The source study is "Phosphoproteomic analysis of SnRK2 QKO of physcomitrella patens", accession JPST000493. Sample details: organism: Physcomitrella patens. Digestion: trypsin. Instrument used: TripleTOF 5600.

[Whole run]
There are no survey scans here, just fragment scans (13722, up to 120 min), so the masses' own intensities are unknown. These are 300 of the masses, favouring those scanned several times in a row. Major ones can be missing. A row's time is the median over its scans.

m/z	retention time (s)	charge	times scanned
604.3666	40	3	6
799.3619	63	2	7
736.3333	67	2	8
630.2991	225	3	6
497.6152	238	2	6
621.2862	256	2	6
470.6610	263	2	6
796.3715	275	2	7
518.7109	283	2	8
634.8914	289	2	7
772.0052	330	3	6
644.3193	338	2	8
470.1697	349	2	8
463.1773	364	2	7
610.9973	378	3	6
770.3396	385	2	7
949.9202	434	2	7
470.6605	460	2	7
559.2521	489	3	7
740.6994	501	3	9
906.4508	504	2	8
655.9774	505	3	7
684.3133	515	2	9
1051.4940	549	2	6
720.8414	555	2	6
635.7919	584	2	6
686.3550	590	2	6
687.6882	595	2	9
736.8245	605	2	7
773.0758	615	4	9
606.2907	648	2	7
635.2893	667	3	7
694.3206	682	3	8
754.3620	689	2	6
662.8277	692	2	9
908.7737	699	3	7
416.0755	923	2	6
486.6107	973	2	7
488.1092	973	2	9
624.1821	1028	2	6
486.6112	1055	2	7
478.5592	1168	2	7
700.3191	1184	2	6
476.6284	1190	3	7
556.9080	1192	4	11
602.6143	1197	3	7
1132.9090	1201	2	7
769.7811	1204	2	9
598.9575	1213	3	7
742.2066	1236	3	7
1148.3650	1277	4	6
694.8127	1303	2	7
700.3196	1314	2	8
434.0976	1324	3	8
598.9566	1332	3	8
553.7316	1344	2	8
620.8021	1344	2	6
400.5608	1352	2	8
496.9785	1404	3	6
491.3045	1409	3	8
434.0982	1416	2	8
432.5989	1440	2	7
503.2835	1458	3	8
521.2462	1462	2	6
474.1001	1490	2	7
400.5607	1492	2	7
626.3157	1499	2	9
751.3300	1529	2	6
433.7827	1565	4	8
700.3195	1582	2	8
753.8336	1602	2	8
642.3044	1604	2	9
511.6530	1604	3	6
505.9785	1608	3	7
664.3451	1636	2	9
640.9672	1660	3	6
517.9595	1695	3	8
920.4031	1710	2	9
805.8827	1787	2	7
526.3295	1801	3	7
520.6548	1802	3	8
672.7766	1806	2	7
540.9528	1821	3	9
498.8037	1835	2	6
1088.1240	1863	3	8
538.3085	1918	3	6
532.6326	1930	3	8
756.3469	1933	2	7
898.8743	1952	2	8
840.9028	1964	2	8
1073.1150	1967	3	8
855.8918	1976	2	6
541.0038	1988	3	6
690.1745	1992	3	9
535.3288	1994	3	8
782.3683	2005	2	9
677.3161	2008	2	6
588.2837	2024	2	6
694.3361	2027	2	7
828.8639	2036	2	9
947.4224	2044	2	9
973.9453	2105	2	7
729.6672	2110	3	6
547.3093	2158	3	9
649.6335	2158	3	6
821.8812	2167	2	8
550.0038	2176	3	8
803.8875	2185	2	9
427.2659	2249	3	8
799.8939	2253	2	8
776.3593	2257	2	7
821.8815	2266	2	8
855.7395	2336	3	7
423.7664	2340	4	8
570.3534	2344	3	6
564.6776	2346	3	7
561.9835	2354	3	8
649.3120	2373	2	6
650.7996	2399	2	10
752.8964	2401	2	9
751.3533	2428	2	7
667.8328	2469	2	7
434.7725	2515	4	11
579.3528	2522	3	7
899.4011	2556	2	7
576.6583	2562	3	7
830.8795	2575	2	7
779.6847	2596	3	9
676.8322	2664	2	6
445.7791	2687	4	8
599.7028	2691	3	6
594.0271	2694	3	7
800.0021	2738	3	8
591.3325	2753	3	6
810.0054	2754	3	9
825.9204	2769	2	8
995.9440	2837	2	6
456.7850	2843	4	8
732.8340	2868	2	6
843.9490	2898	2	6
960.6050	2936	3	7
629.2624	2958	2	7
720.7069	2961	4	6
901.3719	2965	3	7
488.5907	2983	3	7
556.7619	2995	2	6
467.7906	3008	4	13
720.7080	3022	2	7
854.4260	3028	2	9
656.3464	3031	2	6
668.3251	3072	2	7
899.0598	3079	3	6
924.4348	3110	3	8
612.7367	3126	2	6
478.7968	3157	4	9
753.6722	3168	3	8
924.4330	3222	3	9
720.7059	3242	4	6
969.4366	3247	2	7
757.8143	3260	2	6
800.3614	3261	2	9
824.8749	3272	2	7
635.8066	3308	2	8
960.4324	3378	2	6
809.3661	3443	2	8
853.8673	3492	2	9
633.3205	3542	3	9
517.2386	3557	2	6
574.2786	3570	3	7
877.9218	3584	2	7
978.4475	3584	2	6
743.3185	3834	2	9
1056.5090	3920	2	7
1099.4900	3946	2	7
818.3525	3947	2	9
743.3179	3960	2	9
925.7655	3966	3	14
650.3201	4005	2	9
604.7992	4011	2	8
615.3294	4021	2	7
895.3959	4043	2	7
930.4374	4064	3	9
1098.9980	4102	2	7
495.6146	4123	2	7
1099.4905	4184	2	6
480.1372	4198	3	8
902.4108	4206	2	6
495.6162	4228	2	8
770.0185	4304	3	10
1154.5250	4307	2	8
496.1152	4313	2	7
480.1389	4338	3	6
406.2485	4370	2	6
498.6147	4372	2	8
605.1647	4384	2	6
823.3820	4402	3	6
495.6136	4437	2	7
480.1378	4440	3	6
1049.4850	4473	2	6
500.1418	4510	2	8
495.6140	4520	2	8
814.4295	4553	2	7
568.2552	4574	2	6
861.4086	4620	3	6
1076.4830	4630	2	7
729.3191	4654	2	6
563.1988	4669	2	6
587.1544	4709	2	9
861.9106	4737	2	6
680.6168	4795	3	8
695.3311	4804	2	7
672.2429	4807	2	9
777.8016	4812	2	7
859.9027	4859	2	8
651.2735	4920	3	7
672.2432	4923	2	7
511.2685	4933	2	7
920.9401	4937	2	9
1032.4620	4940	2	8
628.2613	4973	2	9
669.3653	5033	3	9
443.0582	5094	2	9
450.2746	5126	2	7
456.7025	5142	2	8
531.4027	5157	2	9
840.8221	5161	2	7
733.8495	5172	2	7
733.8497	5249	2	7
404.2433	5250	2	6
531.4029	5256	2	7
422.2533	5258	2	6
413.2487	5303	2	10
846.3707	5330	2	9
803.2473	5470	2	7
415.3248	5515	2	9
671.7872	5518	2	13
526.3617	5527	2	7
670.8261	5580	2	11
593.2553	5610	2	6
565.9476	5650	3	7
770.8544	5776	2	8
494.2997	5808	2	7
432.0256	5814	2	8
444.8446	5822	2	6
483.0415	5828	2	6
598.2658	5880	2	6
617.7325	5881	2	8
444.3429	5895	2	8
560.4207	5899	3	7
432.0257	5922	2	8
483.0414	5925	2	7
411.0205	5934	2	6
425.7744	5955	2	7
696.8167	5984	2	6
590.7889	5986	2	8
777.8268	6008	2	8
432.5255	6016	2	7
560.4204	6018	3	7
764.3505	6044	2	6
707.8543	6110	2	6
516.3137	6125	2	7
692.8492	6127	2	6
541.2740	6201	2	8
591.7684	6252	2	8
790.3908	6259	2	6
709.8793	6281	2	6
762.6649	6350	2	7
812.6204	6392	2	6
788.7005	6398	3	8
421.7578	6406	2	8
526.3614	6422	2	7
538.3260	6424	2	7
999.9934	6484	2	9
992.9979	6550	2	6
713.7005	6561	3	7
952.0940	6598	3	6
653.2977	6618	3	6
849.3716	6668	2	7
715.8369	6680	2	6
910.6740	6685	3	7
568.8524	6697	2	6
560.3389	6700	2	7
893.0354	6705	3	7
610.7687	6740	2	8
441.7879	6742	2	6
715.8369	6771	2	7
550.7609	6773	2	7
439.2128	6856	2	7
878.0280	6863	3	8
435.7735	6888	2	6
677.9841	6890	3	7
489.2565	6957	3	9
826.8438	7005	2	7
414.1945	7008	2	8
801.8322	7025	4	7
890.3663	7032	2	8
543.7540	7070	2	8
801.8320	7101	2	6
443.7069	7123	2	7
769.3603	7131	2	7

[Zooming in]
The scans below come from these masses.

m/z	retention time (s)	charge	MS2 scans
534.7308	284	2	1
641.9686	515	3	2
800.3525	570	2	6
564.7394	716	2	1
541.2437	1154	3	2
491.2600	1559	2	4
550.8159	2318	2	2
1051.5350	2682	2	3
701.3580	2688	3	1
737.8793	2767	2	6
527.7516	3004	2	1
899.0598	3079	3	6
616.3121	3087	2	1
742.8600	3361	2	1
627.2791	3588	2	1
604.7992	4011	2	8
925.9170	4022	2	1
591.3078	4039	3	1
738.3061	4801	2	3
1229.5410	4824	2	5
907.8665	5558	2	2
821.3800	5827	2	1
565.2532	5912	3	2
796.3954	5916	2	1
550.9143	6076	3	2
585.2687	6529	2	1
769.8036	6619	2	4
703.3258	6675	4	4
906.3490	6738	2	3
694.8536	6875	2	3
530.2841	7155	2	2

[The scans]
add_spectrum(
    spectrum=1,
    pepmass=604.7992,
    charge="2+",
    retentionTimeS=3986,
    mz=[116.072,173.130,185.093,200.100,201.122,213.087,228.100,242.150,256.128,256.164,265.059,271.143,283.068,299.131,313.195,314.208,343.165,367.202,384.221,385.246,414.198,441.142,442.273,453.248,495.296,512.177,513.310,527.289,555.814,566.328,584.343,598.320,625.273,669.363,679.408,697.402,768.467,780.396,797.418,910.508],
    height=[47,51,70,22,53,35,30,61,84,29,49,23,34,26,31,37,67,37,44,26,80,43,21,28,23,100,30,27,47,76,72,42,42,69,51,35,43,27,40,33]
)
Match: SIIQAAIASAS[Phospho]P [0.99]
Fragment ions:
- 512.177: y5
- 256.128: y3-H3PO4
- 414.198: y5-H3PO4
- 566.328: b6-H2O
- 584.343: b6
- 185.093: y2-H3PO4
- 669.363: y8-H3PO4
- 343.165: y4-H3PO4
- 242.150: internal IQ
- 201.122: b2
- 173.130: a2
- 679.408: b7-H2O
- 265.059: y2-H2O
- 116.072: y1
- 555.814: prec-H3PO4++
- 768.467: b8
- 441.142: y4
- 625.273: y6
- 598.320: y7-H3PO4
- 797.418: y9-H3PO4
- 314.208: b3
- 283.068: y2
- 910.508: y10-H3PO4
- 513.310: b5
- 527.289: y6-H3PO4
- 495.296: b5-H2O
- 271.143: internal QAA
- 442.273: b4

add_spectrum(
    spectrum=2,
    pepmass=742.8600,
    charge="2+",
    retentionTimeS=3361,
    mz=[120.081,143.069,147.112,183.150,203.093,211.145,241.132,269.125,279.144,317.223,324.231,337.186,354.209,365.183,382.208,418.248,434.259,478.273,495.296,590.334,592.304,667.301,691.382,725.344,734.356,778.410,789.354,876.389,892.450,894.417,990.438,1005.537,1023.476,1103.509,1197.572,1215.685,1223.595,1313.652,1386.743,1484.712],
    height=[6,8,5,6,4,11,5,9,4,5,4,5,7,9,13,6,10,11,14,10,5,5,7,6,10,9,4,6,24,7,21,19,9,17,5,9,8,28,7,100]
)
Match: GNPLLNSTGS[Phospho]FAVK [0.90]; GNPLLNST[Phospho]GSFAVK [0.10]
Too few site-determining ions to place the modification firmly.
Fragment ions, taking the likeliest candidate:
- 1484.712: prec
- 1313.652: y12
- 892.450: y9-H3PO4
- 990.438: y9
- 1005.537: y10-H3PO4
- 1103.509: y10
- 495.296: b5
- 382.208: b4
- 211.145: internal PL
- 478.273: b5-NH3
- 590.334: y6-H3PO4
- 734.356: prec-NH3++
- 778.410: y8-H3PO4
- 1215.685: y12-H3PO4
- 365.183: b4-NH3
- 269.125: b3
- 691.382: y7-H3PO4
- 183.150: internal PL-CO
- 876.389: y8
- 120.081: imm(F)
- 592.304: b6-NH3
- 147.112: y1
- 241.132: a3
- 317.223: y3
- 324.231: internal PLL
- 789.354: y7

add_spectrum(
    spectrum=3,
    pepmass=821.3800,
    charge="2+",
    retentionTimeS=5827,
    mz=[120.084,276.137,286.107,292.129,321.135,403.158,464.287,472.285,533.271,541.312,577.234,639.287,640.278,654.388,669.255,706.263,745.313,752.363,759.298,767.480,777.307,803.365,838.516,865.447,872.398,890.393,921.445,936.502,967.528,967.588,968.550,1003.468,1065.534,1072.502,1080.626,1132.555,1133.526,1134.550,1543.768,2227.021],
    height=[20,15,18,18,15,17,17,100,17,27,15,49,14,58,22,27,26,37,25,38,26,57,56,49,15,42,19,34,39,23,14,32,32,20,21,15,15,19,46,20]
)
Match: SSEC[Carbamidomethyl]LEALLS[Phospho]PSIR [0.95]
Fragment ions:
- 472.285: y4
- 654.388: y6-H3PO4
- 838.516: y8-H3PO4
- 865.447: y7
- 639.287: y5
- 890.393: b8
- 767.480: y7-H3PO4
- 752.363: y6
- 936.502: y8
- 1003.468: b9
- 1065.534: y9
- 541.312: y5-H3PO4
- 706.263: b6
- 777.307: b7
- 759.298: b7-H2O
- 1080.626: y10-H3PO4
- 1072.502: b10-H3PO4
- 286.107: b3-H2O
- 533.271: y9++
- 577.234: b5
- 872.398: b8-H2O

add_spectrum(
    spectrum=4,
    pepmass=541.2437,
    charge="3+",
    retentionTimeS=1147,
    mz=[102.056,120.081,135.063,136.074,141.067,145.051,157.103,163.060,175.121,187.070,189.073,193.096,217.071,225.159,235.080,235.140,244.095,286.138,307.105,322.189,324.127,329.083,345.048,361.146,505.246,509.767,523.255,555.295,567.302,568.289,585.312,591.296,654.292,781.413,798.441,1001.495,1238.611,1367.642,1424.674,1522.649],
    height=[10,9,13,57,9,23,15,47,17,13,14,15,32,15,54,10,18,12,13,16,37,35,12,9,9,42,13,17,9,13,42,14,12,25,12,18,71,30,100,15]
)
Match: VGEGYGYGRPPS[Phospho]FR [0.99]
Fragment ions:
- 1424.674: y13-H3PO4
- 1238.611: y11-H3PO4
- 136.074: imm(Y)
- 585.312: y5-H3PO4
- 509.767: y9-H3PO4++
- 1367.642: y12-H3PO4
- 244.095: internal GEG
- 175.121: y1
- 322.189: y2
- 1522.649: y13
- 591.296: y10-H3PO4++
- 187.070: internal GE
- 798.441: y7-H3PO4
- 286.138: b3
- 102.056: imm(E)
- 120.081: imm(F)

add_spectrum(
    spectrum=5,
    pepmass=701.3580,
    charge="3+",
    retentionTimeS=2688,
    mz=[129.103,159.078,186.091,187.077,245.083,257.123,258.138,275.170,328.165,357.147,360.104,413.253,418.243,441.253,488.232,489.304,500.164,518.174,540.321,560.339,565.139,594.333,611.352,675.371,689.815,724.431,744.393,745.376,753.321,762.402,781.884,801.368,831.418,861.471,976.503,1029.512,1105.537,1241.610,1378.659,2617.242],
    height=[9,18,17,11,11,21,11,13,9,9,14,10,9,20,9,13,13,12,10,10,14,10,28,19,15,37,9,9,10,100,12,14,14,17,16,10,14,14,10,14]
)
Match: GQAAIVAIGTDEDVSDATIQK [0.99]
Fragment ions:
- 762.402: y7
- 724.431: b8
- 611.352: b7
- 257.123: b3
- 441.253: b5
- 675.371: y6
- 159.078: internal GT
- 861.471: y8
- 186.091: b2
- 976.503: y9
- 689.815: y13++
- 360.104: internal DED
- 831.418: y16++
- 1105.537: y10
- 1241.610: b13
- 489.304: y4
- 275.170: y2
- 781.884: y15++
- 560.339: y5
- 1378.659: y13
- 540.321: b6
- 594.333: b7-NH3
- 413.253: a5
- 745.376: y7-NH3
- 328.165: b4
- 744.393: y7-H2O
- 129.103: y1-H2O

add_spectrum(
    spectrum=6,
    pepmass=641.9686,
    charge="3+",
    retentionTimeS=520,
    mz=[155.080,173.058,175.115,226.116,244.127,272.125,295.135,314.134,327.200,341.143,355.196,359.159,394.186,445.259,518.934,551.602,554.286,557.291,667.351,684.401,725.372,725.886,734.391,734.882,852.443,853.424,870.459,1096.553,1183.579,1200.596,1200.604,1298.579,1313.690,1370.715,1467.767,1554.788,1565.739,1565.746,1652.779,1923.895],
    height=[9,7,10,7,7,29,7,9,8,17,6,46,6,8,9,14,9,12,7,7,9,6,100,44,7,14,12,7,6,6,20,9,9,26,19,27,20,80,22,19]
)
Match: GDVSPGLSSGVGELGS[Phospho]NRR [0.90]; GDVSPGLSS[Phospho]GVGELGSNRR [0.05]
Too few site-determining ions to place the modification firmly.
Fragment ions, taking the likeliest candidate:
- 734.391: y15-H3PO4++
- 1565.746: y15
- 359.159: b4
- 272.125: b3
- 1554.788: y16-H3PO4
- 1370.715: y14-H3PO4
- 1652.779: y16
- 1200.604: y12-H3PO4
- 1467.767: y15-H3PO4
- 1923.895: prec
- 341.143: b4-H2O
- 551.602: y16+++
- 870.459: y8-H3PO4
- 557.291: y11-H3PO4++
- 1298.579: y12
- 155.080: internal PG
- 1313.690: y13-H3PO4
- 445.259: y3
- 173.058: b2
- 244.127: a3
- 684.401: y6-H3PO4
- 355.196: internal SPGL

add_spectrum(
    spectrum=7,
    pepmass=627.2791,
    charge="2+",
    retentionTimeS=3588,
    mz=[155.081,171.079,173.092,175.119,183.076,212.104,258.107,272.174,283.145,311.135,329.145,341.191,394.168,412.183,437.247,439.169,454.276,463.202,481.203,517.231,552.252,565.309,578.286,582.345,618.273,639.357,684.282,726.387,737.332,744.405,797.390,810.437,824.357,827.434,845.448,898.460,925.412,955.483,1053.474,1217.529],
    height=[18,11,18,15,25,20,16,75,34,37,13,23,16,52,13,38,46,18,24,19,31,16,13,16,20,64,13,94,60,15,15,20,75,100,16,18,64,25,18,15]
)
Match: EAGATSGQLS[Phospho]PR [0.99]
Fragment ions:
- 827.434: y8-H3PO4
- 726.387: y7-H3PO4
- 824.357: y7
- 272.174: y2
- 639.357: y6-H3PO4
- 925.412: y8
- 737.332: y6
- 412.183: b5-H2O
- 454.276: y4-H3PO4
- 439.169: y3
- 311.135: b4-H2O
- 552.252: y4
- 955.483: y10-H3PO4
- 183.076: b2-H2O
- 341.191: y3-H3PO4
- 618.273: prec-H2O++
- 517.231: b6
- 1053.474: y10
- 173.092: a2
- 898.460: y9-H3PO4
- 258.107: b3
- 175.119: y1
- 329.145: b4
- 578.286: prec-H3PO4++

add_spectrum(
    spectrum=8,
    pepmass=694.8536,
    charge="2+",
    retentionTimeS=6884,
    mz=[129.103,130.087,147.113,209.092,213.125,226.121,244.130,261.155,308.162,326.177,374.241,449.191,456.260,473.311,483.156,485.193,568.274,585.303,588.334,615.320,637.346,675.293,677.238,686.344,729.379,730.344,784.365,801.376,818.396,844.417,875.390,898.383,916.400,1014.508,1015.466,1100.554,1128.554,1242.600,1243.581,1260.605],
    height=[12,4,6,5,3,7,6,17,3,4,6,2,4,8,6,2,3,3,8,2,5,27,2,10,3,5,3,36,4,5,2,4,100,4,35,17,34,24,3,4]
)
Match: DALRETDDVLNK [0.99]
Fragment ions:
- 916.400: b8
- 801.376: b7
- 1015.466: b9
- 1128.554: b10
- 1242.600: b11
- 261.155: y2
- 1100.554: a10
- 129.103: y1-H2O
- 686.344: b6
- 473.311: y4
- 588.334: y5
- 374.241: y3
- 244.130: y2-NH3
- 147.113: y1
- 637.346: y11++
- 898.383: b8-H2O
- 456.260: b4
- 130.087: y1-NH3
- 585.303: b5
- 568.274: b5-NH3

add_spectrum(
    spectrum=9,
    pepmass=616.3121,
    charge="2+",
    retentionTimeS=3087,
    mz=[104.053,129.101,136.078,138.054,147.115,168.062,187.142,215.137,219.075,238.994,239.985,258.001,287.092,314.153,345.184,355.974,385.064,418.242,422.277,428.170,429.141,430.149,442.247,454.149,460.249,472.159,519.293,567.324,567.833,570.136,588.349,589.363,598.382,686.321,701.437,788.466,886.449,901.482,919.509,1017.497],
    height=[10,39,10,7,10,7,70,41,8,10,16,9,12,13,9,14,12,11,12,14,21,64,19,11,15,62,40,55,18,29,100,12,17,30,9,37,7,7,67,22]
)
Match: TLMSIPS[Phospho]FKK [0.99]
Fragment ions:
- 588.349: y5-H3PO4
- 187.142: a2
- 919.509: y8-H3PO4
- 567.324: prec-H3PO4++
- 215.137: b2
- 788.466: y7-H3PO4
- 686.321: y5
- 1017.497: y8
- 460.249: y8-H3PO4++
- 422.277: y3
- 104.053: imm(M)
- 147.115: y1
- 701.437: y6-H3PO4
- 886.449: y7

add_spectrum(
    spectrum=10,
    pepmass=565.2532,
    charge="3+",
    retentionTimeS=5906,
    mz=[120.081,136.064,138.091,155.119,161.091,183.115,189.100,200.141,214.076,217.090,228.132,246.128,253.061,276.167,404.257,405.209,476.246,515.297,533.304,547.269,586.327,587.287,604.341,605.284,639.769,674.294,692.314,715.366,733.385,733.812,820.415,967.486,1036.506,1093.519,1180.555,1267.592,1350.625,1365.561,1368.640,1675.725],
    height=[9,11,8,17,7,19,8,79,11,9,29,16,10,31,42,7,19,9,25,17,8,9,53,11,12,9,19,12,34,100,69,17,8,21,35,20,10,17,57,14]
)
Match: NLTSSGS[Phospho]FSEAETRK [0.99]
Fragment ions:
- 733.812: y13++
- 200.141: a2
- 820.415: y7
- 1368.640: y13-H3PO4
- 604.341: y5
- 404.257: y3
- 1180.555: y11-H3PO4
- 733.385: y6
- 228.132: b2
- 533.304: y4
- 1093.519: y10-H3PO4
- 1267.592: y12-H3PO4
- 967.486: y8
- 547.269: y10-H3PO4++
- 1365.561: y12
- 639.769: y11++
- 715.366: y6-H2O
- 120.081: imm(F)
- 515.297: y4-H2O
- 586.327: y5-H2O
- 1036.506: y9-H3PO4

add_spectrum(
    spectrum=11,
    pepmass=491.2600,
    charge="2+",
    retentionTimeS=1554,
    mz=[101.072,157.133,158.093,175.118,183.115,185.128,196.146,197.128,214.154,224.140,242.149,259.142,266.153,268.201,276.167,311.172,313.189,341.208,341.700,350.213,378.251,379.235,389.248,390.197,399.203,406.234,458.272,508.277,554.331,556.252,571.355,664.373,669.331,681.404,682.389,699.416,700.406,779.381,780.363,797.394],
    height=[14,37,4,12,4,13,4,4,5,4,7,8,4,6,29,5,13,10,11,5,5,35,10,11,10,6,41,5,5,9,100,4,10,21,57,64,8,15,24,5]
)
Match: ALQLS[Phospho]LTR [0.99]
Fragment ions:
- 571.355: y5-H3PO4
- 699.416: y6-H3PO4
- 458.272: y4-H3PO4
- 157.133: a2
- 276.167: y2
- 780.363: y6-NH3
- 779.381: y6-H2O
- 101.072: imm(Q)
- 185.128: b2
- 313.189: b3
- 175.118: y1
- 390.197: y6-H2O++
- 669.331: y5
- 389.248: y3
- 399.203: y6++
- 556.252: y4
- 259.142: y2-NH3
- 242.149: internal LQ
- 797.394: y6
- 214.154: internal LQ-CO
- 350.213: y6-H3PO4++
- 158.093: y1-NH3

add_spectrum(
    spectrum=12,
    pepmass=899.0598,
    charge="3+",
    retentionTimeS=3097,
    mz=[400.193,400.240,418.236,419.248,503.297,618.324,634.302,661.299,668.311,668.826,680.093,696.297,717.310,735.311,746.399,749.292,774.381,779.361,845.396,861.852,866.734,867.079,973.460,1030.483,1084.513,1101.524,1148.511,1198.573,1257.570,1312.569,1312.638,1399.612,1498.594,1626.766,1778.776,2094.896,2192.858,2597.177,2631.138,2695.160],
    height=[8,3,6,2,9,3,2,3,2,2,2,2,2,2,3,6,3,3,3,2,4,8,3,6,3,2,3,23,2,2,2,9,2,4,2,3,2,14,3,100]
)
Match: RGADGGFIM[Oxidation]SAS[Phospho]HNPAGPEEDWGIK [0.55]; RGADGGFIM[Oxidation]S[Phospho]ASHNPAGPEEDWGIK [0.35]
Too few site-determining ions to place the modification firmly.
Fragment ions, taking the likeliest candidate:
- 2695.160: prec
- 1198.573: y11
- 503.297: y4
- 1399.612: b14-H3PO4
- 400.193: b4
- 749.292: b14++
- 1030.483: y9
- 973.460: y8
- 2094.896: b21-H3PO4
- 618.324: y5
- 774.381: b8
- 1148.511: y21++
- 661.299: b7
- 1084.513: y10-NH3
- 2192.858: b21
- 1312.638: y12
- 861.852: b17++
- 1101.524: y10

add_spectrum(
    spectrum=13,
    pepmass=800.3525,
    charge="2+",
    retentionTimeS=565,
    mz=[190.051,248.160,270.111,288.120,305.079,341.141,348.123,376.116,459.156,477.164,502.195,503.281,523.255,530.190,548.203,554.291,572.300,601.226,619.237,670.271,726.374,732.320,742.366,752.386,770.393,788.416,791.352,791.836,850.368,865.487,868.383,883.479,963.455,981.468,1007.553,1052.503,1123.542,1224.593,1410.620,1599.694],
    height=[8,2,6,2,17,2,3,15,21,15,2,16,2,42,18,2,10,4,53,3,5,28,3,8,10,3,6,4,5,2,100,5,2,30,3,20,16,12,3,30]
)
Match: [Acetyl]-M[Oxidation]DATAALPTS[Phospho]PSATK [0.98]
Fragment ions:
- 868.383: y8
- 619.237: b6
- 530.190: b5-H2O
- 1599.694: prec
- 981.468: y9
- 732.320: b7
- 459.156: b4-H2O
- 1052.503: y10
- 548.203: b5
- 305.079: b2
- 503.281: y5
- 1123.542: y11
- 376.116: b3
- 477.164: b4
- 1224.593: y12
- 770.393: y8-H3PO4
- 572.300: y6-H3PO4
- 190.051: b1
- 791.352: prec-H2O++
- 883.479: y9-H3PO4
- 850.368: y8-H2O
- 791.836: prec-NH3++
- 601.226: b6-H2O
- 670.271: y6
- 348.123: a3
- 248.160: y2
- 288.120: internal DAT
- 963.455: y9-H2O

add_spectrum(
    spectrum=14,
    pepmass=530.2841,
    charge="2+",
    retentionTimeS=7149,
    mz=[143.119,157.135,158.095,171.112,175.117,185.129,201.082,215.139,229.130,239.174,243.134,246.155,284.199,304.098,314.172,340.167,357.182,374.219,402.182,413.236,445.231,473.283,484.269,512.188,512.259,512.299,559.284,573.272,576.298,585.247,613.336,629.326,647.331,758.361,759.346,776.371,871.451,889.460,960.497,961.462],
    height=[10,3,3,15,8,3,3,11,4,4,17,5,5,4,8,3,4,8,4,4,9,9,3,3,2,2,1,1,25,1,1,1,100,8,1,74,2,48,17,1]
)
Match: VALM[Oxidation]SPAGAAR [0.99]
Fragment ions:
- 776.371: y8
- 889.460: y9
- 960.497: y10
- 171.112: b2
- 143.119: a2
- 445.231: y9++
- 175.117: y1
- 758.361: y8-H2O
- 374.219: y4
- 246.155: y2
- 284.199: b3
- 357.182: y4-NH3
- 229.130: y2-NH3
- 157.135: internal AL-CO
- 185.129: internal AL
- 158.095: y1-NH3
- 871.451: y9-H2O
- 629.326: y7
- 759.346: y8-NH3

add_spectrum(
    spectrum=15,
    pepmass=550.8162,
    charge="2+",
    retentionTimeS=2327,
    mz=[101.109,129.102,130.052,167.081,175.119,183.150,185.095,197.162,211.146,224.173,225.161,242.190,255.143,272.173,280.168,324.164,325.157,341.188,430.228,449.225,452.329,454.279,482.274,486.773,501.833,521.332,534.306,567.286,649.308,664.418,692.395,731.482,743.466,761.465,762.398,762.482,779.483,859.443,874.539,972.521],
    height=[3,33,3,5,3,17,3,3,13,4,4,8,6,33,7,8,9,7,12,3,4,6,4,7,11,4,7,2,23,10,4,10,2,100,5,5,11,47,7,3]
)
Match: KLPLPLS[Phospho]PR [0.99]
Fragment ions:
- 761.465: y7-H3PO4
- 859.443: y7
- 272.173: y2
- 649.308: y5
- 183.150: internal LP-CO
- 211.146: internal LP
- 430.228: y7++
- 501.833: prec-H3PO4++
- 664.418: y6-H3PO4
- 731.482: b7-H3PO4
- 325.157: y5++
- 242.190: b2
- 486.773: y8++
- 341.188: y3-H3PO4
- 874.539: y8-H3PO4
- 454.279: y4-H3PO4
- 255.143: y2-NH3
- 762.398: y6
- 452.329: b4
- 225.161: b2-NH3
- 224.173: b2-H2O
- 101.109: a1
- 972.521: y8
- 175.119: y1

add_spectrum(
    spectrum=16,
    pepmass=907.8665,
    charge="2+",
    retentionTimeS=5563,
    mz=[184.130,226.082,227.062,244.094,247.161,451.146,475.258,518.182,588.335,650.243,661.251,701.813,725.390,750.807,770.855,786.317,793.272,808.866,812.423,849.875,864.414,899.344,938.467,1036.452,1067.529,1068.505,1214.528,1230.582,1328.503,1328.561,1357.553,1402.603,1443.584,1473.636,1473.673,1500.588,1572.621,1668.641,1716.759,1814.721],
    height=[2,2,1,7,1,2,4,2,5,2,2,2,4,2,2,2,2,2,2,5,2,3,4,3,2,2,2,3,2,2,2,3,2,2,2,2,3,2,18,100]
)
Match: DQAGDYEGS[Phospho]SHLDNVK [0.90]; DQAGDYEGSS[Phospho]HLDNVK [0.10]
Too few site-determining ions to place the modification firmly.
Fragment ions, taking the likeliest candidate:
- 1814.721: prec
- 244.094: b2
- 588.335: y5
- 938.467: y9-H3PO4
- 475.258: y4
- 725.390: y6
- 1402.603: y13-H3PO4
- 899.344: prec-NH3++
- 1036.452: y9
- 1230.582: y11-H3PO4
- 650.243: b6
- 750.807: y13++
- 1500.588: y13
- 701.813: y13-H3PO4++
- 812.423: y7
- 1473.673: y14-H3PO4
- 1328.561: y11
- 226.082: b2-H2O
- 1357.553: b13-H3PO4
- 1443.584: y12
- 1067.529: y10-H3PO4
- 1668.641: b15
- 786.317: y14++
- 227.062: b2-NH3

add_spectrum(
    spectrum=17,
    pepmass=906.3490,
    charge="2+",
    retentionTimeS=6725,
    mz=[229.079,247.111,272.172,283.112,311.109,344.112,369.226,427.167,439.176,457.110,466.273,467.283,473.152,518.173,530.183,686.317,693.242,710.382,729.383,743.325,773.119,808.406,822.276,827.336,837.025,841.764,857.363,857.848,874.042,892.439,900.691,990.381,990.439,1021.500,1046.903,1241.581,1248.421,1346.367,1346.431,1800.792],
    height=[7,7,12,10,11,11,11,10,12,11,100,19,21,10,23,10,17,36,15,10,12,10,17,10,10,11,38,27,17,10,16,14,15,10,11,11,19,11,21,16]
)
Match: [Acetyl]-ADDEGYEYGHS[Phospho]PPPR [0.99]
Fragment ions:
- 466.273: y4
- 857.363: prec-H3PO4++
- 530.183: b5
- 473.152: b4
- 1346.431: b11
- 1248.421: b11-H3PO4
- 693.242: b6
- 822.276: b7
- 990.439: y8
- 729.383: y7-H3PO4
- 272.172: y2
- 1241.581: y11-H3PO4
- 344.112: b3
- 369.226: y3
- 892.439: y8-H3PO4
- 1021.500: y9-H3PO4
- 743.325: y13-H3PO4++
- 229.079: b2

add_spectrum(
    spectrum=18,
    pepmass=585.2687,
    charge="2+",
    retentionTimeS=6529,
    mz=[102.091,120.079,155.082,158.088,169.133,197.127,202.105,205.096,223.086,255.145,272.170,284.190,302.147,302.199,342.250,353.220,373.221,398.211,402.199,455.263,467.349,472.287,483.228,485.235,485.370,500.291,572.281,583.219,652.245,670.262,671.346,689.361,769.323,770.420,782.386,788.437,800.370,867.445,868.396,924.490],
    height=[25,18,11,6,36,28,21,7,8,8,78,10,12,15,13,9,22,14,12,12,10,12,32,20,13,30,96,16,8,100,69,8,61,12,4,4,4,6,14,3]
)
Match: FGPVVSSGS[Phospho]PR [0.99]
Fragment ions:
- 670.262: y6
- 572.281: y6-H3PO4
- 272.170: y2
- 671.346: y7-H3PO4
- 769.323: y7
- 169.133: internal PV-CO
- 483.228: y9++
- 500.291: b5
- 197.127: internal PV
- 120.079: imm(F)
- 583.219: y5
- 398.211: y4-H3PO4
- 868.396: y8
- 770.420: y8-H3PO4
- 302.147: b3
- 155.082: internal GP
- 353.220: internal GPVV
- 255.145: y2-NH3
- 652.245: y6-H2O
- 205.096: b2
- 924.490: y10-H3PO4

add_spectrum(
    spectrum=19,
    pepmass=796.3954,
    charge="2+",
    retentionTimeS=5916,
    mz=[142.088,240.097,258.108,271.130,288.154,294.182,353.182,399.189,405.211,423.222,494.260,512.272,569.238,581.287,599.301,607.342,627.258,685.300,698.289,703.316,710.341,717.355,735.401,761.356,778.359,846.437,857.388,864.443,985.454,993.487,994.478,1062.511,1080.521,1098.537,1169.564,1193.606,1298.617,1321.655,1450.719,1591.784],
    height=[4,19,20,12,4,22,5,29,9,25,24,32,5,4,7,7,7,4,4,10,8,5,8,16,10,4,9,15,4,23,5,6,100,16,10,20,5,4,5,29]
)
Match: [Acetyl]-VEQLSEEQIAEFK [0.99]
Fragment ions:
- 1080.521: y9
- 512.272: b4
- 399.189: b3
- 1591.784: prec
- 423.222: y3
- 494.260: y4
- 993.487: y8
- 294.182: y2
- 1193.606: y10
- 258.108: internal EQ
- 240.097: internal EQ-H2O
- 1098.537: b9
- 864.443: y7
- 271.130: b2
- 1169.564: b10
- 405.211: y3-H2O
- 857.388: b7
- 710.341: b6-H2O
- 735.401: y6
- 607.342: y5
- 599.301: b5
- 1062.511: y9-H2O
- 717.355: y12-NH3++
- 1450.719: y12
- 1298.617: b11
- 985.454: b8
- 142.088: b1
- 581.287: b5-H2O
- 1321.655: y11
- 846.437: y7-H2O

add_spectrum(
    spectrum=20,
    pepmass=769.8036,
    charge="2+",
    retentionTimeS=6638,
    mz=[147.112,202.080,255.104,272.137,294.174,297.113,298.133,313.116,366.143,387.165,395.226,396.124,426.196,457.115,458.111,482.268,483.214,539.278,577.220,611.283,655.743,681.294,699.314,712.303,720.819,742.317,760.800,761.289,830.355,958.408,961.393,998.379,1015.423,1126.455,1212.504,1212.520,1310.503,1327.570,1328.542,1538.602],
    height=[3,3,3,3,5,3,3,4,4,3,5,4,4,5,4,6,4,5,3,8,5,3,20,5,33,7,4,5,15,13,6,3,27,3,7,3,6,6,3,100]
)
Match: IDS[Phospho]QGQMC[Carbamidomethyl]GSTFK [0.99]
Fragment ions:
- 1538.602: prec
- 720.819: prec-H3PO4++
- 1015.423: y9
- 699.314: y6
- 830.355: y7
- 958.408: y8
- 611.283: b6-H3PO4
- 742.317: b7-H3PO4
- 1310.503: y11
- 482.268: y4
- 539.278: y5
- 395.226: y3
- 761.289: prec-NH3++
- 655.743: y11++
- 396.124: b3
- 426.196: b4-H3PO4
- 483.214: b5-H3PO4
- 760.800: prec-H2O++
- 1126.455: y10-NH3
- 1212.520: y11-H3PO4
- 147.112: y1
- 681.294: y6-H2O

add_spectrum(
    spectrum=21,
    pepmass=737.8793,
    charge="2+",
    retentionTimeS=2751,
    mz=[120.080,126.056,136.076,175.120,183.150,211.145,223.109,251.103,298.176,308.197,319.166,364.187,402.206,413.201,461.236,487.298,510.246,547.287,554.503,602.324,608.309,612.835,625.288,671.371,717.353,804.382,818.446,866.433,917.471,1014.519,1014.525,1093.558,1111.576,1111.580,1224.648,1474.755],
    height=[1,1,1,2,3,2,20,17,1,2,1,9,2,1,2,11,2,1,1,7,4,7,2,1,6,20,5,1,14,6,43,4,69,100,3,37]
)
Match: none found

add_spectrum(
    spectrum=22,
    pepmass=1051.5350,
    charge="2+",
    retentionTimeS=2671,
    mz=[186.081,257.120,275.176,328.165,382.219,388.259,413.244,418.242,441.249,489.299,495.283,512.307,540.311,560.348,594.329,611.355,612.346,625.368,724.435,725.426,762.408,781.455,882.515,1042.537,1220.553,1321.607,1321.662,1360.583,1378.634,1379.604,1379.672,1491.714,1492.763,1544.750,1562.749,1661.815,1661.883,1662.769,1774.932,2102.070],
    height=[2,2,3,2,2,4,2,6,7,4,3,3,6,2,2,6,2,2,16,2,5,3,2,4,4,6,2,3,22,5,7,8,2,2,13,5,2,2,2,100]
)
The same neutral mass as scan 5, at another charge and at about the same time. Recurring here: that scan's b6, b7, b8, y2, y4, y5, y7 and y13.
Match: GQAAIVAIGTDEDVSDATIQK [0.99]
Fragment ions:
- 2102.070: prec
- 1378.634: y13
- 724.435: b8
- 1562.749: y15
- 1491.714: y14
- 441.249: b5
- 1321.607: y12
- 611.355: b7
- 540.311: b6
- 1661.815: y16
- 762.408: y7
- 489.299: y4
- 388.259: y3
- 1220.553: y11
- 1042.537: prec-H2O++
- 781.455: b9
- 275.176: y2
- 882.515: b10
- 594.329: b7-NH3
- 328.165: b4
- 1774.932: y17
- 560.348: y5
- 1544.750: y15-H2O
- 257.120: b3

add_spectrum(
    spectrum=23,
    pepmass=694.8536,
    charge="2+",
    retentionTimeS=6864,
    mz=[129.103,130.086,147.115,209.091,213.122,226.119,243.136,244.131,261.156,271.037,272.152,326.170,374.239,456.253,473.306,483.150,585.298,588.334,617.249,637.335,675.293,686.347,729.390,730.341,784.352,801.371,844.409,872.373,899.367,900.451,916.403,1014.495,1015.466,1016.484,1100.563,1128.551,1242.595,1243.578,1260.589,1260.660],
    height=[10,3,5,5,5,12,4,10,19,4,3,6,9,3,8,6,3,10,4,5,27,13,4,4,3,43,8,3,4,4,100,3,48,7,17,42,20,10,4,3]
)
Same precursor as scan 8 and at about the same time. Recurring here: that scan's b10, b11, y1, y2, y3, y4, y5 and y11++.
Match: DALRETDDVLNK [0.99]
Fragment ions:
- 916.403: b8
- 1015.466: b9
- 801.371: b7
- 1128.551: b10
- 1242.595: b11
- 261.156: y2
- 1100.563: a10
- 686.347: b6
- 129.103: y1-H2O
- 244.131: y2-NH3
- 588.334: y5
- 374.239: y3
- 473.306: y4
- 637.335: y11++
- 147.115: y1
- 899.367: b8-NH3
- 130.086: y1-NH3
- 456.253: b4
- 585.298: b5
- 784.352: b7-NH3

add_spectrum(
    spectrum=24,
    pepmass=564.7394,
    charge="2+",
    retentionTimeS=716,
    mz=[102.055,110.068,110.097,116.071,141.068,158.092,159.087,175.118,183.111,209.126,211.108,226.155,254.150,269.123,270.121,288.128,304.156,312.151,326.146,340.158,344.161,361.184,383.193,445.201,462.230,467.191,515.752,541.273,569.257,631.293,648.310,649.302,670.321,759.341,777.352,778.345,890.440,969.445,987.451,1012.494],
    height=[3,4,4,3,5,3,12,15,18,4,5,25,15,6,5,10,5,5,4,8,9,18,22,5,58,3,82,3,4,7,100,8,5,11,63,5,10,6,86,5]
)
Match: AS[Phospho]LEWTGER [0.99]
Fragment ions:
- 648.310: y5
- 515.752: prec-H3PO4++
- 777.352: y6
- 462.230: y4
- 383.193: b4-H3PO4
- 361.184: y3
- 175.118: y1
- 254.150: b3-H3PO4
- 759.341: y6-H2O
- 890.440: y7
- 344.161: y3-NH3
- 631.293: y5-NH3
- 445.201: y4-NH3
- 141.068: b2-H3PO4
- 304.156: y2
- 670.321: b6-H3PO4
- 102.055: imm(E)
- 158.092: y1-NH3

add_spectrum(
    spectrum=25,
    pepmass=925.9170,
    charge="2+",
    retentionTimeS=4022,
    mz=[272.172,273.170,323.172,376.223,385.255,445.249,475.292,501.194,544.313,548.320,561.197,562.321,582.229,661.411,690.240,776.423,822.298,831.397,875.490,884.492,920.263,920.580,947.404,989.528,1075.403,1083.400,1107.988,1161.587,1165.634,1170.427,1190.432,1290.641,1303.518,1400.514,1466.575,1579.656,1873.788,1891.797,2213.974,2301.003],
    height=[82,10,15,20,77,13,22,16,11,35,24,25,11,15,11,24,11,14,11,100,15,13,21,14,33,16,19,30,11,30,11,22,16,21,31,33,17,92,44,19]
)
Match: [Acetyl]-M[Oxidation]QNEEGDNVDLYIPR [0.99]
Fragment ions:
- 272.172: y2
- 385.255: y3
- 548.320: y4
- 1579.656: b13
- 1075.403: b9
- 1466.575: b12
- 1161.587: y10
- 561.197: b4
- 776.423: y6
- 1290.641: y11
- 501.194: internal QNEE
- 1303.518: b11
- 661.411: y5
- 989.528: y8
- 831.397: y14++
- 1190.432: b10
- 690.240: b5
- 875.490: y7

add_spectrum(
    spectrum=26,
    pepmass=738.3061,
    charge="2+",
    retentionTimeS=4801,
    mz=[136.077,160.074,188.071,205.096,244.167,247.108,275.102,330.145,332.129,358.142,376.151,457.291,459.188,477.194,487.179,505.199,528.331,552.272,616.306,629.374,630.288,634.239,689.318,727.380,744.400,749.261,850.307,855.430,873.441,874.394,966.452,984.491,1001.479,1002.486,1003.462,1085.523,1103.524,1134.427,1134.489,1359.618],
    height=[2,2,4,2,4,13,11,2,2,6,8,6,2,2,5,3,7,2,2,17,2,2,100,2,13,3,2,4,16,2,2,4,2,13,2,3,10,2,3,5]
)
Match: [Acetyl]-S[Phospho]YTEEDTAGRPK [0.99]
Fragment ions:
- 689.318: prec-H3PO4++
- 629.374: y6
- 873.441: y8
- 744.400: y7
- 1002.486: y9
- 275.102: b2-H3PO4
- 1103.524: y10
- 376.151: b3-H3PO4
- 528.331: y5
- 457.291: y4
- 244.167: y2
- 984.491: y9-H2O
- 855.430: y8-H2O
- 1134.489: b10-H3PO4
- 505.199: b4-H3PO4
- 749.261: b6-H3PO4
- 1085.523: y10-H2O
- 136.077: imm(Y)
- 727.380: y7-NH3
- 634.239: b5-H3PO4
- 552.272: y10++
- 850.307: b7-H3PO4

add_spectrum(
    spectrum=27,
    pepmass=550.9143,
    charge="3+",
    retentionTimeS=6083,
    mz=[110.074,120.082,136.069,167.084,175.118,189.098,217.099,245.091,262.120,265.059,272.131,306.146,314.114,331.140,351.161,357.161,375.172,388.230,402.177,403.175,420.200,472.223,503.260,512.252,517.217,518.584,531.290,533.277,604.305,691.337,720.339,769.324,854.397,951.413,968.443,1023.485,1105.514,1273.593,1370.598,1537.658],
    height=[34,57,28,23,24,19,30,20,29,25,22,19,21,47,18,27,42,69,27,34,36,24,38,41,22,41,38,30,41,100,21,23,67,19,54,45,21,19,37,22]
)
Match: IPS[Phospho]PAHNYSTDVNR [0.99]
Fragment ions:
- 691.337: y6
- 388.230: y3
- 854.397: y7
- 968.443: y8
- 604.305: y5
- 503.260: y4
- 420.200: internal PAHN
- 175.118: y1
- 769.324: y13++
- 272.131: y2-NH3
- 1537.658: y13
- 1105.514: y9
- 720.339: y13-H3PO4++
- 951.413: y8-NH3
- 1273.593: y11

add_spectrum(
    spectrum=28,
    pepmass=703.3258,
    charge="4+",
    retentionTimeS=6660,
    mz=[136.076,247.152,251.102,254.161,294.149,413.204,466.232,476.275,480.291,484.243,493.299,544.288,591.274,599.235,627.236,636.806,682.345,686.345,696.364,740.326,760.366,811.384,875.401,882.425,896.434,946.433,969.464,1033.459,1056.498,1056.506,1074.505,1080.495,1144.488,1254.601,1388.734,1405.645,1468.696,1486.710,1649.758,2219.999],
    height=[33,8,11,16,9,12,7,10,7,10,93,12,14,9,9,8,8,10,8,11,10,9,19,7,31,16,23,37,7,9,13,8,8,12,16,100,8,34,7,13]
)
Match: RPRT[Phospho]PPSTTPTVDYQSADSEHLM[Oxidation]K [0.99]
Fragment ions:
- 1405.645: prec++
- 493.299: b4-H3PO4
- 1033.459: y9
- 1486.710: b13
- 136.076: imm(Y)
- 969.464: y9-CH4SO
- 875.401: y7
- 946.433: y8
- 254.161: b2
- 1388.734: b13-H3PO4
- 591.274: b4
- 2219.999: y20
- 1074.505: b9
- 1254.601: b11-H2O
- 544.288: y4
- 413.204: internal PTVD
- 686.345: b12++
- 760.366: y6
- 484.243: internal PPSTT
- 294.149: y2
- 696.364: y6-CH4SO
- 1468.696: b13-H2O
- 636.806: b11++
- 247.152: b4-H3PO4++
- 1144.488: y10-NH3
- 480.291: y4-CH4SO
- 1056.498: b9-H2O
- 882.425: y8-CH4SO
- 1649.758: b14

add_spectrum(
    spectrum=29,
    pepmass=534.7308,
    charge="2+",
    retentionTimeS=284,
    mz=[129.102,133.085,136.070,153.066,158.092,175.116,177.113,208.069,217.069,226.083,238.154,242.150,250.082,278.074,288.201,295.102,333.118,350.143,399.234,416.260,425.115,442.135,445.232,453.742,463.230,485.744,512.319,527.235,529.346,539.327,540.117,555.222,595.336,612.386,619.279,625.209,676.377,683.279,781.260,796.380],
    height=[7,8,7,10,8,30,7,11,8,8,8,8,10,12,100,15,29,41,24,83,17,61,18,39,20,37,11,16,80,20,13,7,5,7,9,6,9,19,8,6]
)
Match: [Gln->pyro-Glu]-QNS[Phospho]M[Oxidation]LQLR [0.99]
Fragment ions:
- 288.201: y2
- 416.260: y3
- 529.346: y4
- 442.135: b4-H3PO4
- 485.744: prec-H3PO4++
- 175.116: y1
- 399.234: y3-NH3
- 683.279: b6-H3PO4
- 295.102: b3-H3PO4
- 540.117: b4
- 512.319: y4-NH3
- 208.069: b2-H2O
- 676.377: y5
- 226.083: b2
- 242.150: internal LQ
- 158.092: y1-NH3
- 781.260: b6
- 555.222: b5-H3PO4
- 612.386: y5-CH4SO
- 796.380: b7-H3PO4

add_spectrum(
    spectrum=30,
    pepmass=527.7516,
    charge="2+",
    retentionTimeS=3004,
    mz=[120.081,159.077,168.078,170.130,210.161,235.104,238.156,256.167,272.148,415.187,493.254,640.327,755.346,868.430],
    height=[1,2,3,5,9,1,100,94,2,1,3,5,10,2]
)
Match: DAIDFGFNR [0.90]
Fragment ions:
- 755.346: y6
- 640.327: y5
- 493.254: y4
- 159.077: a2
- 868.430: y7
- 120.081: imm(F)
- 415.187: b4

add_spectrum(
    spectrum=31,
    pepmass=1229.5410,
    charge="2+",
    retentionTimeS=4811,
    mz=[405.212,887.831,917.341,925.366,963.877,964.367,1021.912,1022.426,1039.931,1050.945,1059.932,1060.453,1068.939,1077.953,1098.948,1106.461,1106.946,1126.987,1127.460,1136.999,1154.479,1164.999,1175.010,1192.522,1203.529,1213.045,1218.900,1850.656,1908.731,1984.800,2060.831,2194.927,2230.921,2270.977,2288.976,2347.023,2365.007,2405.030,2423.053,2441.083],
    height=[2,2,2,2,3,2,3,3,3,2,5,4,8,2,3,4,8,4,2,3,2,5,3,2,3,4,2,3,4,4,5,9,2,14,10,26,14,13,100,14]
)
Match: no peptide assigned

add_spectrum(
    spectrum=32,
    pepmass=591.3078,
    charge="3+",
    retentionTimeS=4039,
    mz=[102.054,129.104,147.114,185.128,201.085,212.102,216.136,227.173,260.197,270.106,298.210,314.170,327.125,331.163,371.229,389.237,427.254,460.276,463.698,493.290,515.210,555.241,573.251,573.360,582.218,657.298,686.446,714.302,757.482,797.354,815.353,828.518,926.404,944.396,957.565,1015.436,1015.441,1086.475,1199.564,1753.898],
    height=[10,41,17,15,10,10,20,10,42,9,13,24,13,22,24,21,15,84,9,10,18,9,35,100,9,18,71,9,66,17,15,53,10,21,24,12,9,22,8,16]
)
Match: SKDPNDGTEAALLAELK [0.99]
Fragment ions:
- 573.360: y5
- 460.276: y4
- 686.446: y6
- 757.482: y7
- 828.518: y8
- 260.197: y2
- 129.104: y1-H2O
- 314.170: internal LAE
- 371.229: y3-H2O
- 957.565: y9
- 331.163: b3
- 1086.475: b11
- 944.396: b9
- 389.237: y3
- 216.136: b2
- 797.354: b8-H2O
- 147.114: y1
- 815.353: b8
- 185.128: internal AL
- 427.254: internal LLAE
- 298.210: internal ALL
- 1015.436: b10
- 212.102: internal PN
- 102.054: imm(E)
- 714.302: b7
- 463.698: b9-H2O++
- 1199.564: b12

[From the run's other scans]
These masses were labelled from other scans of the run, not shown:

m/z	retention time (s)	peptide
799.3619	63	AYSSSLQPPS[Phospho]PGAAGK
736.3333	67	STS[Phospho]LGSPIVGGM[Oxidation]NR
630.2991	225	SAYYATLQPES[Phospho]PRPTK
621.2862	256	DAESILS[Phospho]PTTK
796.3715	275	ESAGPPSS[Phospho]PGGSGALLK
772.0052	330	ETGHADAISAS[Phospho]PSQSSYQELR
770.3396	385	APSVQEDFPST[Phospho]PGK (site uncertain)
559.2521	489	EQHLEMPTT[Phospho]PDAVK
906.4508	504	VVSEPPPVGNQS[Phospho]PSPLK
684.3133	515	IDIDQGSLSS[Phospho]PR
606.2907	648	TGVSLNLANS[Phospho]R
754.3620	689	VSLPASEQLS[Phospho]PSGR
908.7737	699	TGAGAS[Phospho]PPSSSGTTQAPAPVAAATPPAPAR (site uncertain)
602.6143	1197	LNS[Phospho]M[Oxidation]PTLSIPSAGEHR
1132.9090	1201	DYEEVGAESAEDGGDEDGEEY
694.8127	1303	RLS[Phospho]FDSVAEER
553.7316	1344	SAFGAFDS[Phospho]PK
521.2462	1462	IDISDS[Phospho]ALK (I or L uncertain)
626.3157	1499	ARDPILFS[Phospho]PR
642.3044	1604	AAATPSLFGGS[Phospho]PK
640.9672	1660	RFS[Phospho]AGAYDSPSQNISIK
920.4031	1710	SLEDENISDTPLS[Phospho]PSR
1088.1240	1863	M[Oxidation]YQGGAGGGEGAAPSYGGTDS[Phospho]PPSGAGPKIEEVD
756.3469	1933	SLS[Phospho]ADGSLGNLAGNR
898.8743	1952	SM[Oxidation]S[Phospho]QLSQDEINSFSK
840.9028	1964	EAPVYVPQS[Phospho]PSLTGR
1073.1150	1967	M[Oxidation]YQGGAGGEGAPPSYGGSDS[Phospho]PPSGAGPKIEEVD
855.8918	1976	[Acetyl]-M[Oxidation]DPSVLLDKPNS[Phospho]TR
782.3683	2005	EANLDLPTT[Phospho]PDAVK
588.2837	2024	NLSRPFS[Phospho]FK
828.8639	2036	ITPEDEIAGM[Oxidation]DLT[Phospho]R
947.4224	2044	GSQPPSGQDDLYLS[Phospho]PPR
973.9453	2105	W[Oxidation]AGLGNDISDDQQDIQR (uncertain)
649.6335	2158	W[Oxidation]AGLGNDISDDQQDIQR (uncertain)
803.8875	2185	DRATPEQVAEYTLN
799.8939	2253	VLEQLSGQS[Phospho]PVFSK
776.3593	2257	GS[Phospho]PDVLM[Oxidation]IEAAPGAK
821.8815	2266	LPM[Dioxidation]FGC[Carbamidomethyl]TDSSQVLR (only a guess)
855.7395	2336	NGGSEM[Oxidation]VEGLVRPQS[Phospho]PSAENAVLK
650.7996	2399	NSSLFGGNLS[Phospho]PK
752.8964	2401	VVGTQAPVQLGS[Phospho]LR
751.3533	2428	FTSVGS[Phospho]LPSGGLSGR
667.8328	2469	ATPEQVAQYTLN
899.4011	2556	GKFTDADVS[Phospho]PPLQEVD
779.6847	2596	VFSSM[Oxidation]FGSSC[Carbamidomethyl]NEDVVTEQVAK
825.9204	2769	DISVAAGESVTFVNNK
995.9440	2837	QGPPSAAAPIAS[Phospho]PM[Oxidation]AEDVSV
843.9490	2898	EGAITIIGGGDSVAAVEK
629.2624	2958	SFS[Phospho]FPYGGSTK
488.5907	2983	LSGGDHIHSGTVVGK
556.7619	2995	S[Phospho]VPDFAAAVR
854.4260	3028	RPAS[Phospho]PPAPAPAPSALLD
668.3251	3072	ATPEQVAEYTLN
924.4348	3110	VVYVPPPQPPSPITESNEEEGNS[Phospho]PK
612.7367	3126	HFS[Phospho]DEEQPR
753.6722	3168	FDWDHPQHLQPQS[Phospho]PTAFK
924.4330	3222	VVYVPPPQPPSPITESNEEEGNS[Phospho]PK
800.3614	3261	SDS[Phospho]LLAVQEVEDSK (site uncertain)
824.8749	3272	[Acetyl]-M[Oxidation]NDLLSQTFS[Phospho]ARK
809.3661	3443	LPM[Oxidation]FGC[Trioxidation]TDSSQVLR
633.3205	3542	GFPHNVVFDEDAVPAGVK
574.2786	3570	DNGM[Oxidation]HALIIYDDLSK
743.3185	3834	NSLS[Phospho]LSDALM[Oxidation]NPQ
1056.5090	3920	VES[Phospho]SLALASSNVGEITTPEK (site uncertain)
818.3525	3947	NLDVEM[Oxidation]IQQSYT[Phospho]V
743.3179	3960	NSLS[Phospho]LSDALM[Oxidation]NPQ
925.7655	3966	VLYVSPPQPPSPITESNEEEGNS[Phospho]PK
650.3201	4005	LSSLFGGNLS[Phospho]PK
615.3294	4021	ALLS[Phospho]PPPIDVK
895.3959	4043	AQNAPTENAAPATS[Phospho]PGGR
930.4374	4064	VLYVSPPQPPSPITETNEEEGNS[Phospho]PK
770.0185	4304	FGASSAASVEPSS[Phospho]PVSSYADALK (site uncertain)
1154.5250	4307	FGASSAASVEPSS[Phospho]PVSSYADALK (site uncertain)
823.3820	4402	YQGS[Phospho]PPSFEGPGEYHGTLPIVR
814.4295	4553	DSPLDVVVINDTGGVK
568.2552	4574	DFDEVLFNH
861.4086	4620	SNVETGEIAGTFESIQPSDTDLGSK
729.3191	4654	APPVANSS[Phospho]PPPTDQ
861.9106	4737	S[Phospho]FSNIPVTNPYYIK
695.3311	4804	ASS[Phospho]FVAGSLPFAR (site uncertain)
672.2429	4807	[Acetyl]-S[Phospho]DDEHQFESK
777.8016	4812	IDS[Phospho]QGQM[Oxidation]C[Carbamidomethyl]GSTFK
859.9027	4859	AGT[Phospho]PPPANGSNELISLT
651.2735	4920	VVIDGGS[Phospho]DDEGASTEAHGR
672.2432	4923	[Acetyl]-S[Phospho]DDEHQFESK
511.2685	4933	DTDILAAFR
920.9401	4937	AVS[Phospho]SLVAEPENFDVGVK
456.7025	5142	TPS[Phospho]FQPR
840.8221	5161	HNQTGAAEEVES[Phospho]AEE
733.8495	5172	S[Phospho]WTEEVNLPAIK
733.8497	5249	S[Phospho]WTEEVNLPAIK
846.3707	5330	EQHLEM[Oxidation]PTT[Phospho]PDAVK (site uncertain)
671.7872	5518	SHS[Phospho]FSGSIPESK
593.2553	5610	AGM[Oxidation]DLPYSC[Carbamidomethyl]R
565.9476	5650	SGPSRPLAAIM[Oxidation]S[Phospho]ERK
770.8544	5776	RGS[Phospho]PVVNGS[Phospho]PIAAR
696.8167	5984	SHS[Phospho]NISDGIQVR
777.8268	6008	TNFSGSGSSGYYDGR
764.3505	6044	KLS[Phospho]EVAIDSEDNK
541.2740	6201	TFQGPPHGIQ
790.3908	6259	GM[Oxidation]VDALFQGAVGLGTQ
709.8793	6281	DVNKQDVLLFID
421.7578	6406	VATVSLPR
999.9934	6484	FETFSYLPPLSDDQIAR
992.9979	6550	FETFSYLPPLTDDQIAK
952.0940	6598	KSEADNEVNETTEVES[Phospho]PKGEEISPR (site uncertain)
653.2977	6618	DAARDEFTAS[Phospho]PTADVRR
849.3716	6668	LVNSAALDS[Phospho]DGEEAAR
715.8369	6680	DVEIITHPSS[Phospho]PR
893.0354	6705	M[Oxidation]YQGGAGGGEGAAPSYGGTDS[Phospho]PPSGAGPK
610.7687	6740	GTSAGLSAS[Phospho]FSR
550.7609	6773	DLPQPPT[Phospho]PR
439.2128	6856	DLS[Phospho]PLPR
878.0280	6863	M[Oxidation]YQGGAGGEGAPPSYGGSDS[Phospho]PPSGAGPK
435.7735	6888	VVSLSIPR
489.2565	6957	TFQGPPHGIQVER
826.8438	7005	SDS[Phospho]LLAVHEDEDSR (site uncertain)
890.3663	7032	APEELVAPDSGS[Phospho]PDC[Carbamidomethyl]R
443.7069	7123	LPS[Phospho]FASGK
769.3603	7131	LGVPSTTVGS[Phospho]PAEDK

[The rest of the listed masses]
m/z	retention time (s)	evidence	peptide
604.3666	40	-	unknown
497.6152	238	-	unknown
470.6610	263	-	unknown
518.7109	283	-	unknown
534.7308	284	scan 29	[Gln->pyro-Glu]-QNS[Phospho]M[Oxidation]LQLR
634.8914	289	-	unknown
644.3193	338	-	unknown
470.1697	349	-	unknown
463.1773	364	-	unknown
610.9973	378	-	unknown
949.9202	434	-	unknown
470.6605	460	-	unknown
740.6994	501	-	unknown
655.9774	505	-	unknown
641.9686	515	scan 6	GDVSPGLSSGVGELGS[Phospho]NRR (site uncertain)
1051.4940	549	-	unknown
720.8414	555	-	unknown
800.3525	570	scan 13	[Acetyl]-M[Oxidation]DATAALPTS[Phospho]PSATK
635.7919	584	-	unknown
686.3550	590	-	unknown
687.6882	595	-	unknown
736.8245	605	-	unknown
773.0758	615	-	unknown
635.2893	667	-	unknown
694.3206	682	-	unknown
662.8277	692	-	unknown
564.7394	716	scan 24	AS[Phospho]LEWTGER
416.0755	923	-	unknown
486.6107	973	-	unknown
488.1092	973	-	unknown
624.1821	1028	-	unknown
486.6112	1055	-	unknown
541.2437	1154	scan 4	VGEGYGYGRPPS[Phospho]FR
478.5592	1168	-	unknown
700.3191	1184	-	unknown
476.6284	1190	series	probably an ethoxylated polymer, one of a series 44.026 Da apart in neutral mass
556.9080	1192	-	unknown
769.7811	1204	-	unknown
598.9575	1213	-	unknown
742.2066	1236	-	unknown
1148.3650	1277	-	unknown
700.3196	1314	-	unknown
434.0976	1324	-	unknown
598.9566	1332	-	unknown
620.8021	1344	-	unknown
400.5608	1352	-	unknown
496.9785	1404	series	probably an ethoxylated polymer, one of a series 44.026 Da apart in neutral mass
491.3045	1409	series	probably an ethoxylated polymer, one of a series 44.026 Da apart in neutral mass
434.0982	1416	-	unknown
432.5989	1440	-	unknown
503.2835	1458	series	probably an ethoxylated polymer, one of a series 44.026 Da apart in neutral mass
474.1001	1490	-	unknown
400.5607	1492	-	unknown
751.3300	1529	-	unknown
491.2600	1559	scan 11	ALQLS[Phospho]LTR
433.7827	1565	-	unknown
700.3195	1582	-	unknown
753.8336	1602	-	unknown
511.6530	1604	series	probably an ethoxylated polymer, one of a series 44.026 Da apart in neutral mass
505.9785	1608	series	probably an ethoxylated polymer, one of a series 44.026 Da apart in neutral mass
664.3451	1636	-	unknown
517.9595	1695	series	probably an ethoxylated polymer, one of a series 44.026 Da apart in neutral mass
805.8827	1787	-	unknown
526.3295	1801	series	probably an ethoxylated polymer, one of a series 44.026 Da apart in neutral mass
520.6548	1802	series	probably an ethoxylated polymer, one of a series 44.026 Da apart in neutral mass
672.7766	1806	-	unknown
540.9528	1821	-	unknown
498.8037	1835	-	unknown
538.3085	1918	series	probably an ethoxylated polymer, one of a series 44.026 Da apart in neutral mass
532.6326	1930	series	probably an ethoxylated polymer, one of a series 44.026 Da apart in neutral mass
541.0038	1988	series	probably an ethoxylated polymer, one of a series 44.026 Da apart in neutral mass
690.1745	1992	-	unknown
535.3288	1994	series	probably an ethoxylated polymer, one of a series 44.026 Da apart in neutral mass
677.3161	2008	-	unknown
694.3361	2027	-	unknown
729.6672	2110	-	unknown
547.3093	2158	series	probably an ethoxylated polymer, one of a series 44.026 Da apart in neutral mass
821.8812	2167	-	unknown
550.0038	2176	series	probably an ethoxylated polymer, one of a series 44.026 Da apart in neutral mass
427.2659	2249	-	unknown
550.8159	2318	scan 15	KLPLPLS[Phospho]PR
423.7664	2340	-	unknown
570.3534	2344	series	probably an ethoxylated polymer, one of a series 44.026 Da apart in neutral mass
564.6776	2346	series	probably an ethoxylated polymer, one of a series 44.026 Da apart in neutral mass
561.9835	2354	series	probably an ethoxylated polymer, one of a series 44.026 Da apart in neutral mass
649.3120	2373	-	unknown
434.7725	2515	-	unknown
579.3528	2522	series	probably an ethoxylated polymer, one of a series 44.026 Da apart in neutral mass
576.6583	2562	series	probably an ethoxylated polymer, one of a series 44.026 Da apart in neutral mass
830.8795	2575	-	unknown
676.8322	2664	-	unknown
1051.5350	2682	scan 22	GQAAIVAIGTDEDVSDATIQK
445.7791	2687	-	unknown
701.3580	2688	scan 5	GQAAIVAIGTDEDVSDATIQK
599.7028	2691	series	probably an ethoxylated polymer, one of a series 44.026 Da apart in neutral mass
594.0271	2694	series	probably an ethoxylated polymer, one of a series 44.026 Da apart in neutral mass
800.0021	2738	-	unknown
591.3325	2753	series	probably an ethoxylated polymer, one of a series 44.026 Da apart in neutral mass
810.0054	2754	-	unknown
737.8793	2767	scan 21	unknown
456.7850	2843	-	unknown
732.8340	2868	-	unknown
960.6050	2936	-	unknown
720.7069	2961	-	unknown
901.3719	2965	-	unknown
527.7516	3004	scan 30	DAIDFGFNR
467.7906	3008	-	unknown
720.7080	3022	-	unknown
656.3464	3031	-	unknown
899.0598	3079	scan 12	RGADGGFIM[Oxidation]SAS[Phospho]HNPAGPEEDWGIK (site uncertain)
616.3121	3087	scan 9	TLMSIPS[Phospho]FKK
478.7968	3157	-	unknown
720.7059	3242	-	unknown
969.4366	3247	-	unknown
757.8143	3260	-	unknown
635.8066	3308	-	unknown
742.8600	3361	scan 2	GNPLLNSTGS[Phospho]FAVK (site uncertain)
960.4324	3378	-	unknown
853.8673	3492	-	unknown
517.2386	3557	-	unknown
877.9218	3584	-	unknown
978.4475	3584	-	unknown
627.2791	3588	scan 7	EAGATSGQLS[Phospho]PR
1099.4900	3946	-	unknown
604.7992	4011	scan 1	SIIQAAIASAS[Phospho]P
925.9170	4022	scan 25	[Acetyl]-M[Oxidation]QNEEGDNVDLYIPR
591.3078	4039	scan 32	SKDPNDGTEAALLAELK
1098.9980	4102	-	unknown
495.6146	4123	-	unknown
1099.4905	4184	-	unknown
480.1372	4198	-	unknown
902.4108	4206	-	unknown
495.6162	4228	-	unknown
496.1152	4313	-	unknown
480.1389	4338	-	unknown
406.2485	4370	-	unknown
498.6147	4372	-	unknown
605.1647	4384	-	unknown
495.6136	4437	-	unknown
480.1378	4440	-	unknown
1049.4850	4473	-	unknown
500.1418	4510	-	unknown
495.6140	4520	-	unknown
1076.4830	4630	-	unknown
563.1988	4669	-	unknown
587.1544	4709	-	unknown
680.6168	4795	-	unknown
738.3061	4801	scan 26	[Acetyl]-S[Phospho]YTEEDTAGRPK
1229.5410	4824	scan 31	unknown
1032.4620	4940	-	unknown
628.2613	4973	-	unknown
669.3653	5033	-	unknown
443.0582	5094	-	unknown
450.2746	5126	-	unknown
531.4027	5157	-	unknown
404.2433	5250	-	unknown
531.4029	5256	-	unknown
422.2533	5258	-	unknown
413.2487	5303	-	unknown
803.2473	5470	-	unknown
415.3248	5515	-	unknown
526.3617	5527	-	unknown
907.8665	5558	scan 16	DQAGDYEGS[Phospho]SHLDNVK (site uncertain)
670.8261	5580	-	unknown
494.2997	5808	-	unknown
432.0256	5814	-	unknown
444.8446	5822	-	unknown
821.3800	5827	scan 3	SSEC[Carbamidomethyl]LEALLS[Phospho]PSIR
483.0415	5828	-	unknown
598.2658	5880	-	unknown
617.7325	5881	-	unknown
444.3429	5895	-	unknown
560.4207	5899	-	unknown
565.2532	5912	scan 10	NLTSSGS[Phospho]FSEAETRK
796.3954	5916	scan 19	[Acetyl]-VEQLSEEQIAEFK
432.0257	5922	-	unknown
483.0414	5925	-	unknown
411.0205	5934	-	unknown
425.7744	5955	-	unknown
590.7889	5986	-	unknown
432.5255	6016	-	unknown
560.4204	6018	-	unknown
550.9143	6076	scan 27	IPS[Phospho]PAHNYSTDVNR
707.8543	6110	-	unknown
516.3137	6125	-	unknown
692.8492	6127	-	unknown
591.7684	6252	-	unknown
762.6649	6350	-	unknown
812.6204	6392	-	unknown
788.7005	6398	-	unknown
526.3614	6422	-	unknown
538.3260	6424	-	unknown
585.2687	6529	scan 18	FGPVVSSGS[Phospho]PR
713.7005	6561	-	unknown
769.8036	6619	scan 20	IDS[Phospho]QGQMC[Carbamidomethyl]GSTFK
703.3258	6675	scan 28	RPRT[Phospho]PPSTTPTVDYQSADSEHLM[Oxidation]K
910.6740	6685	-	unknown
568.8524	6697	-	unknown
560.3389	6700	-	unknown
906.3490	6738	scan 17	[Acetyl]-ADDEGYEYGHS[Phospho]PPPR
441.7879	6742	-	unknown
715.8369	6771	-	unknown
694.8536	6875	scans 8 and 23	DALRETDDVLNK
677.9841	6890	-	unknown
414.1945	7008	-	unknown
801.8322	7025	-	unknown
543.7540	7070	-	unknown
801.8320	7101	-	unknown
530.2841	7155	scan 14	VALM[Oxidation]SPAGAAR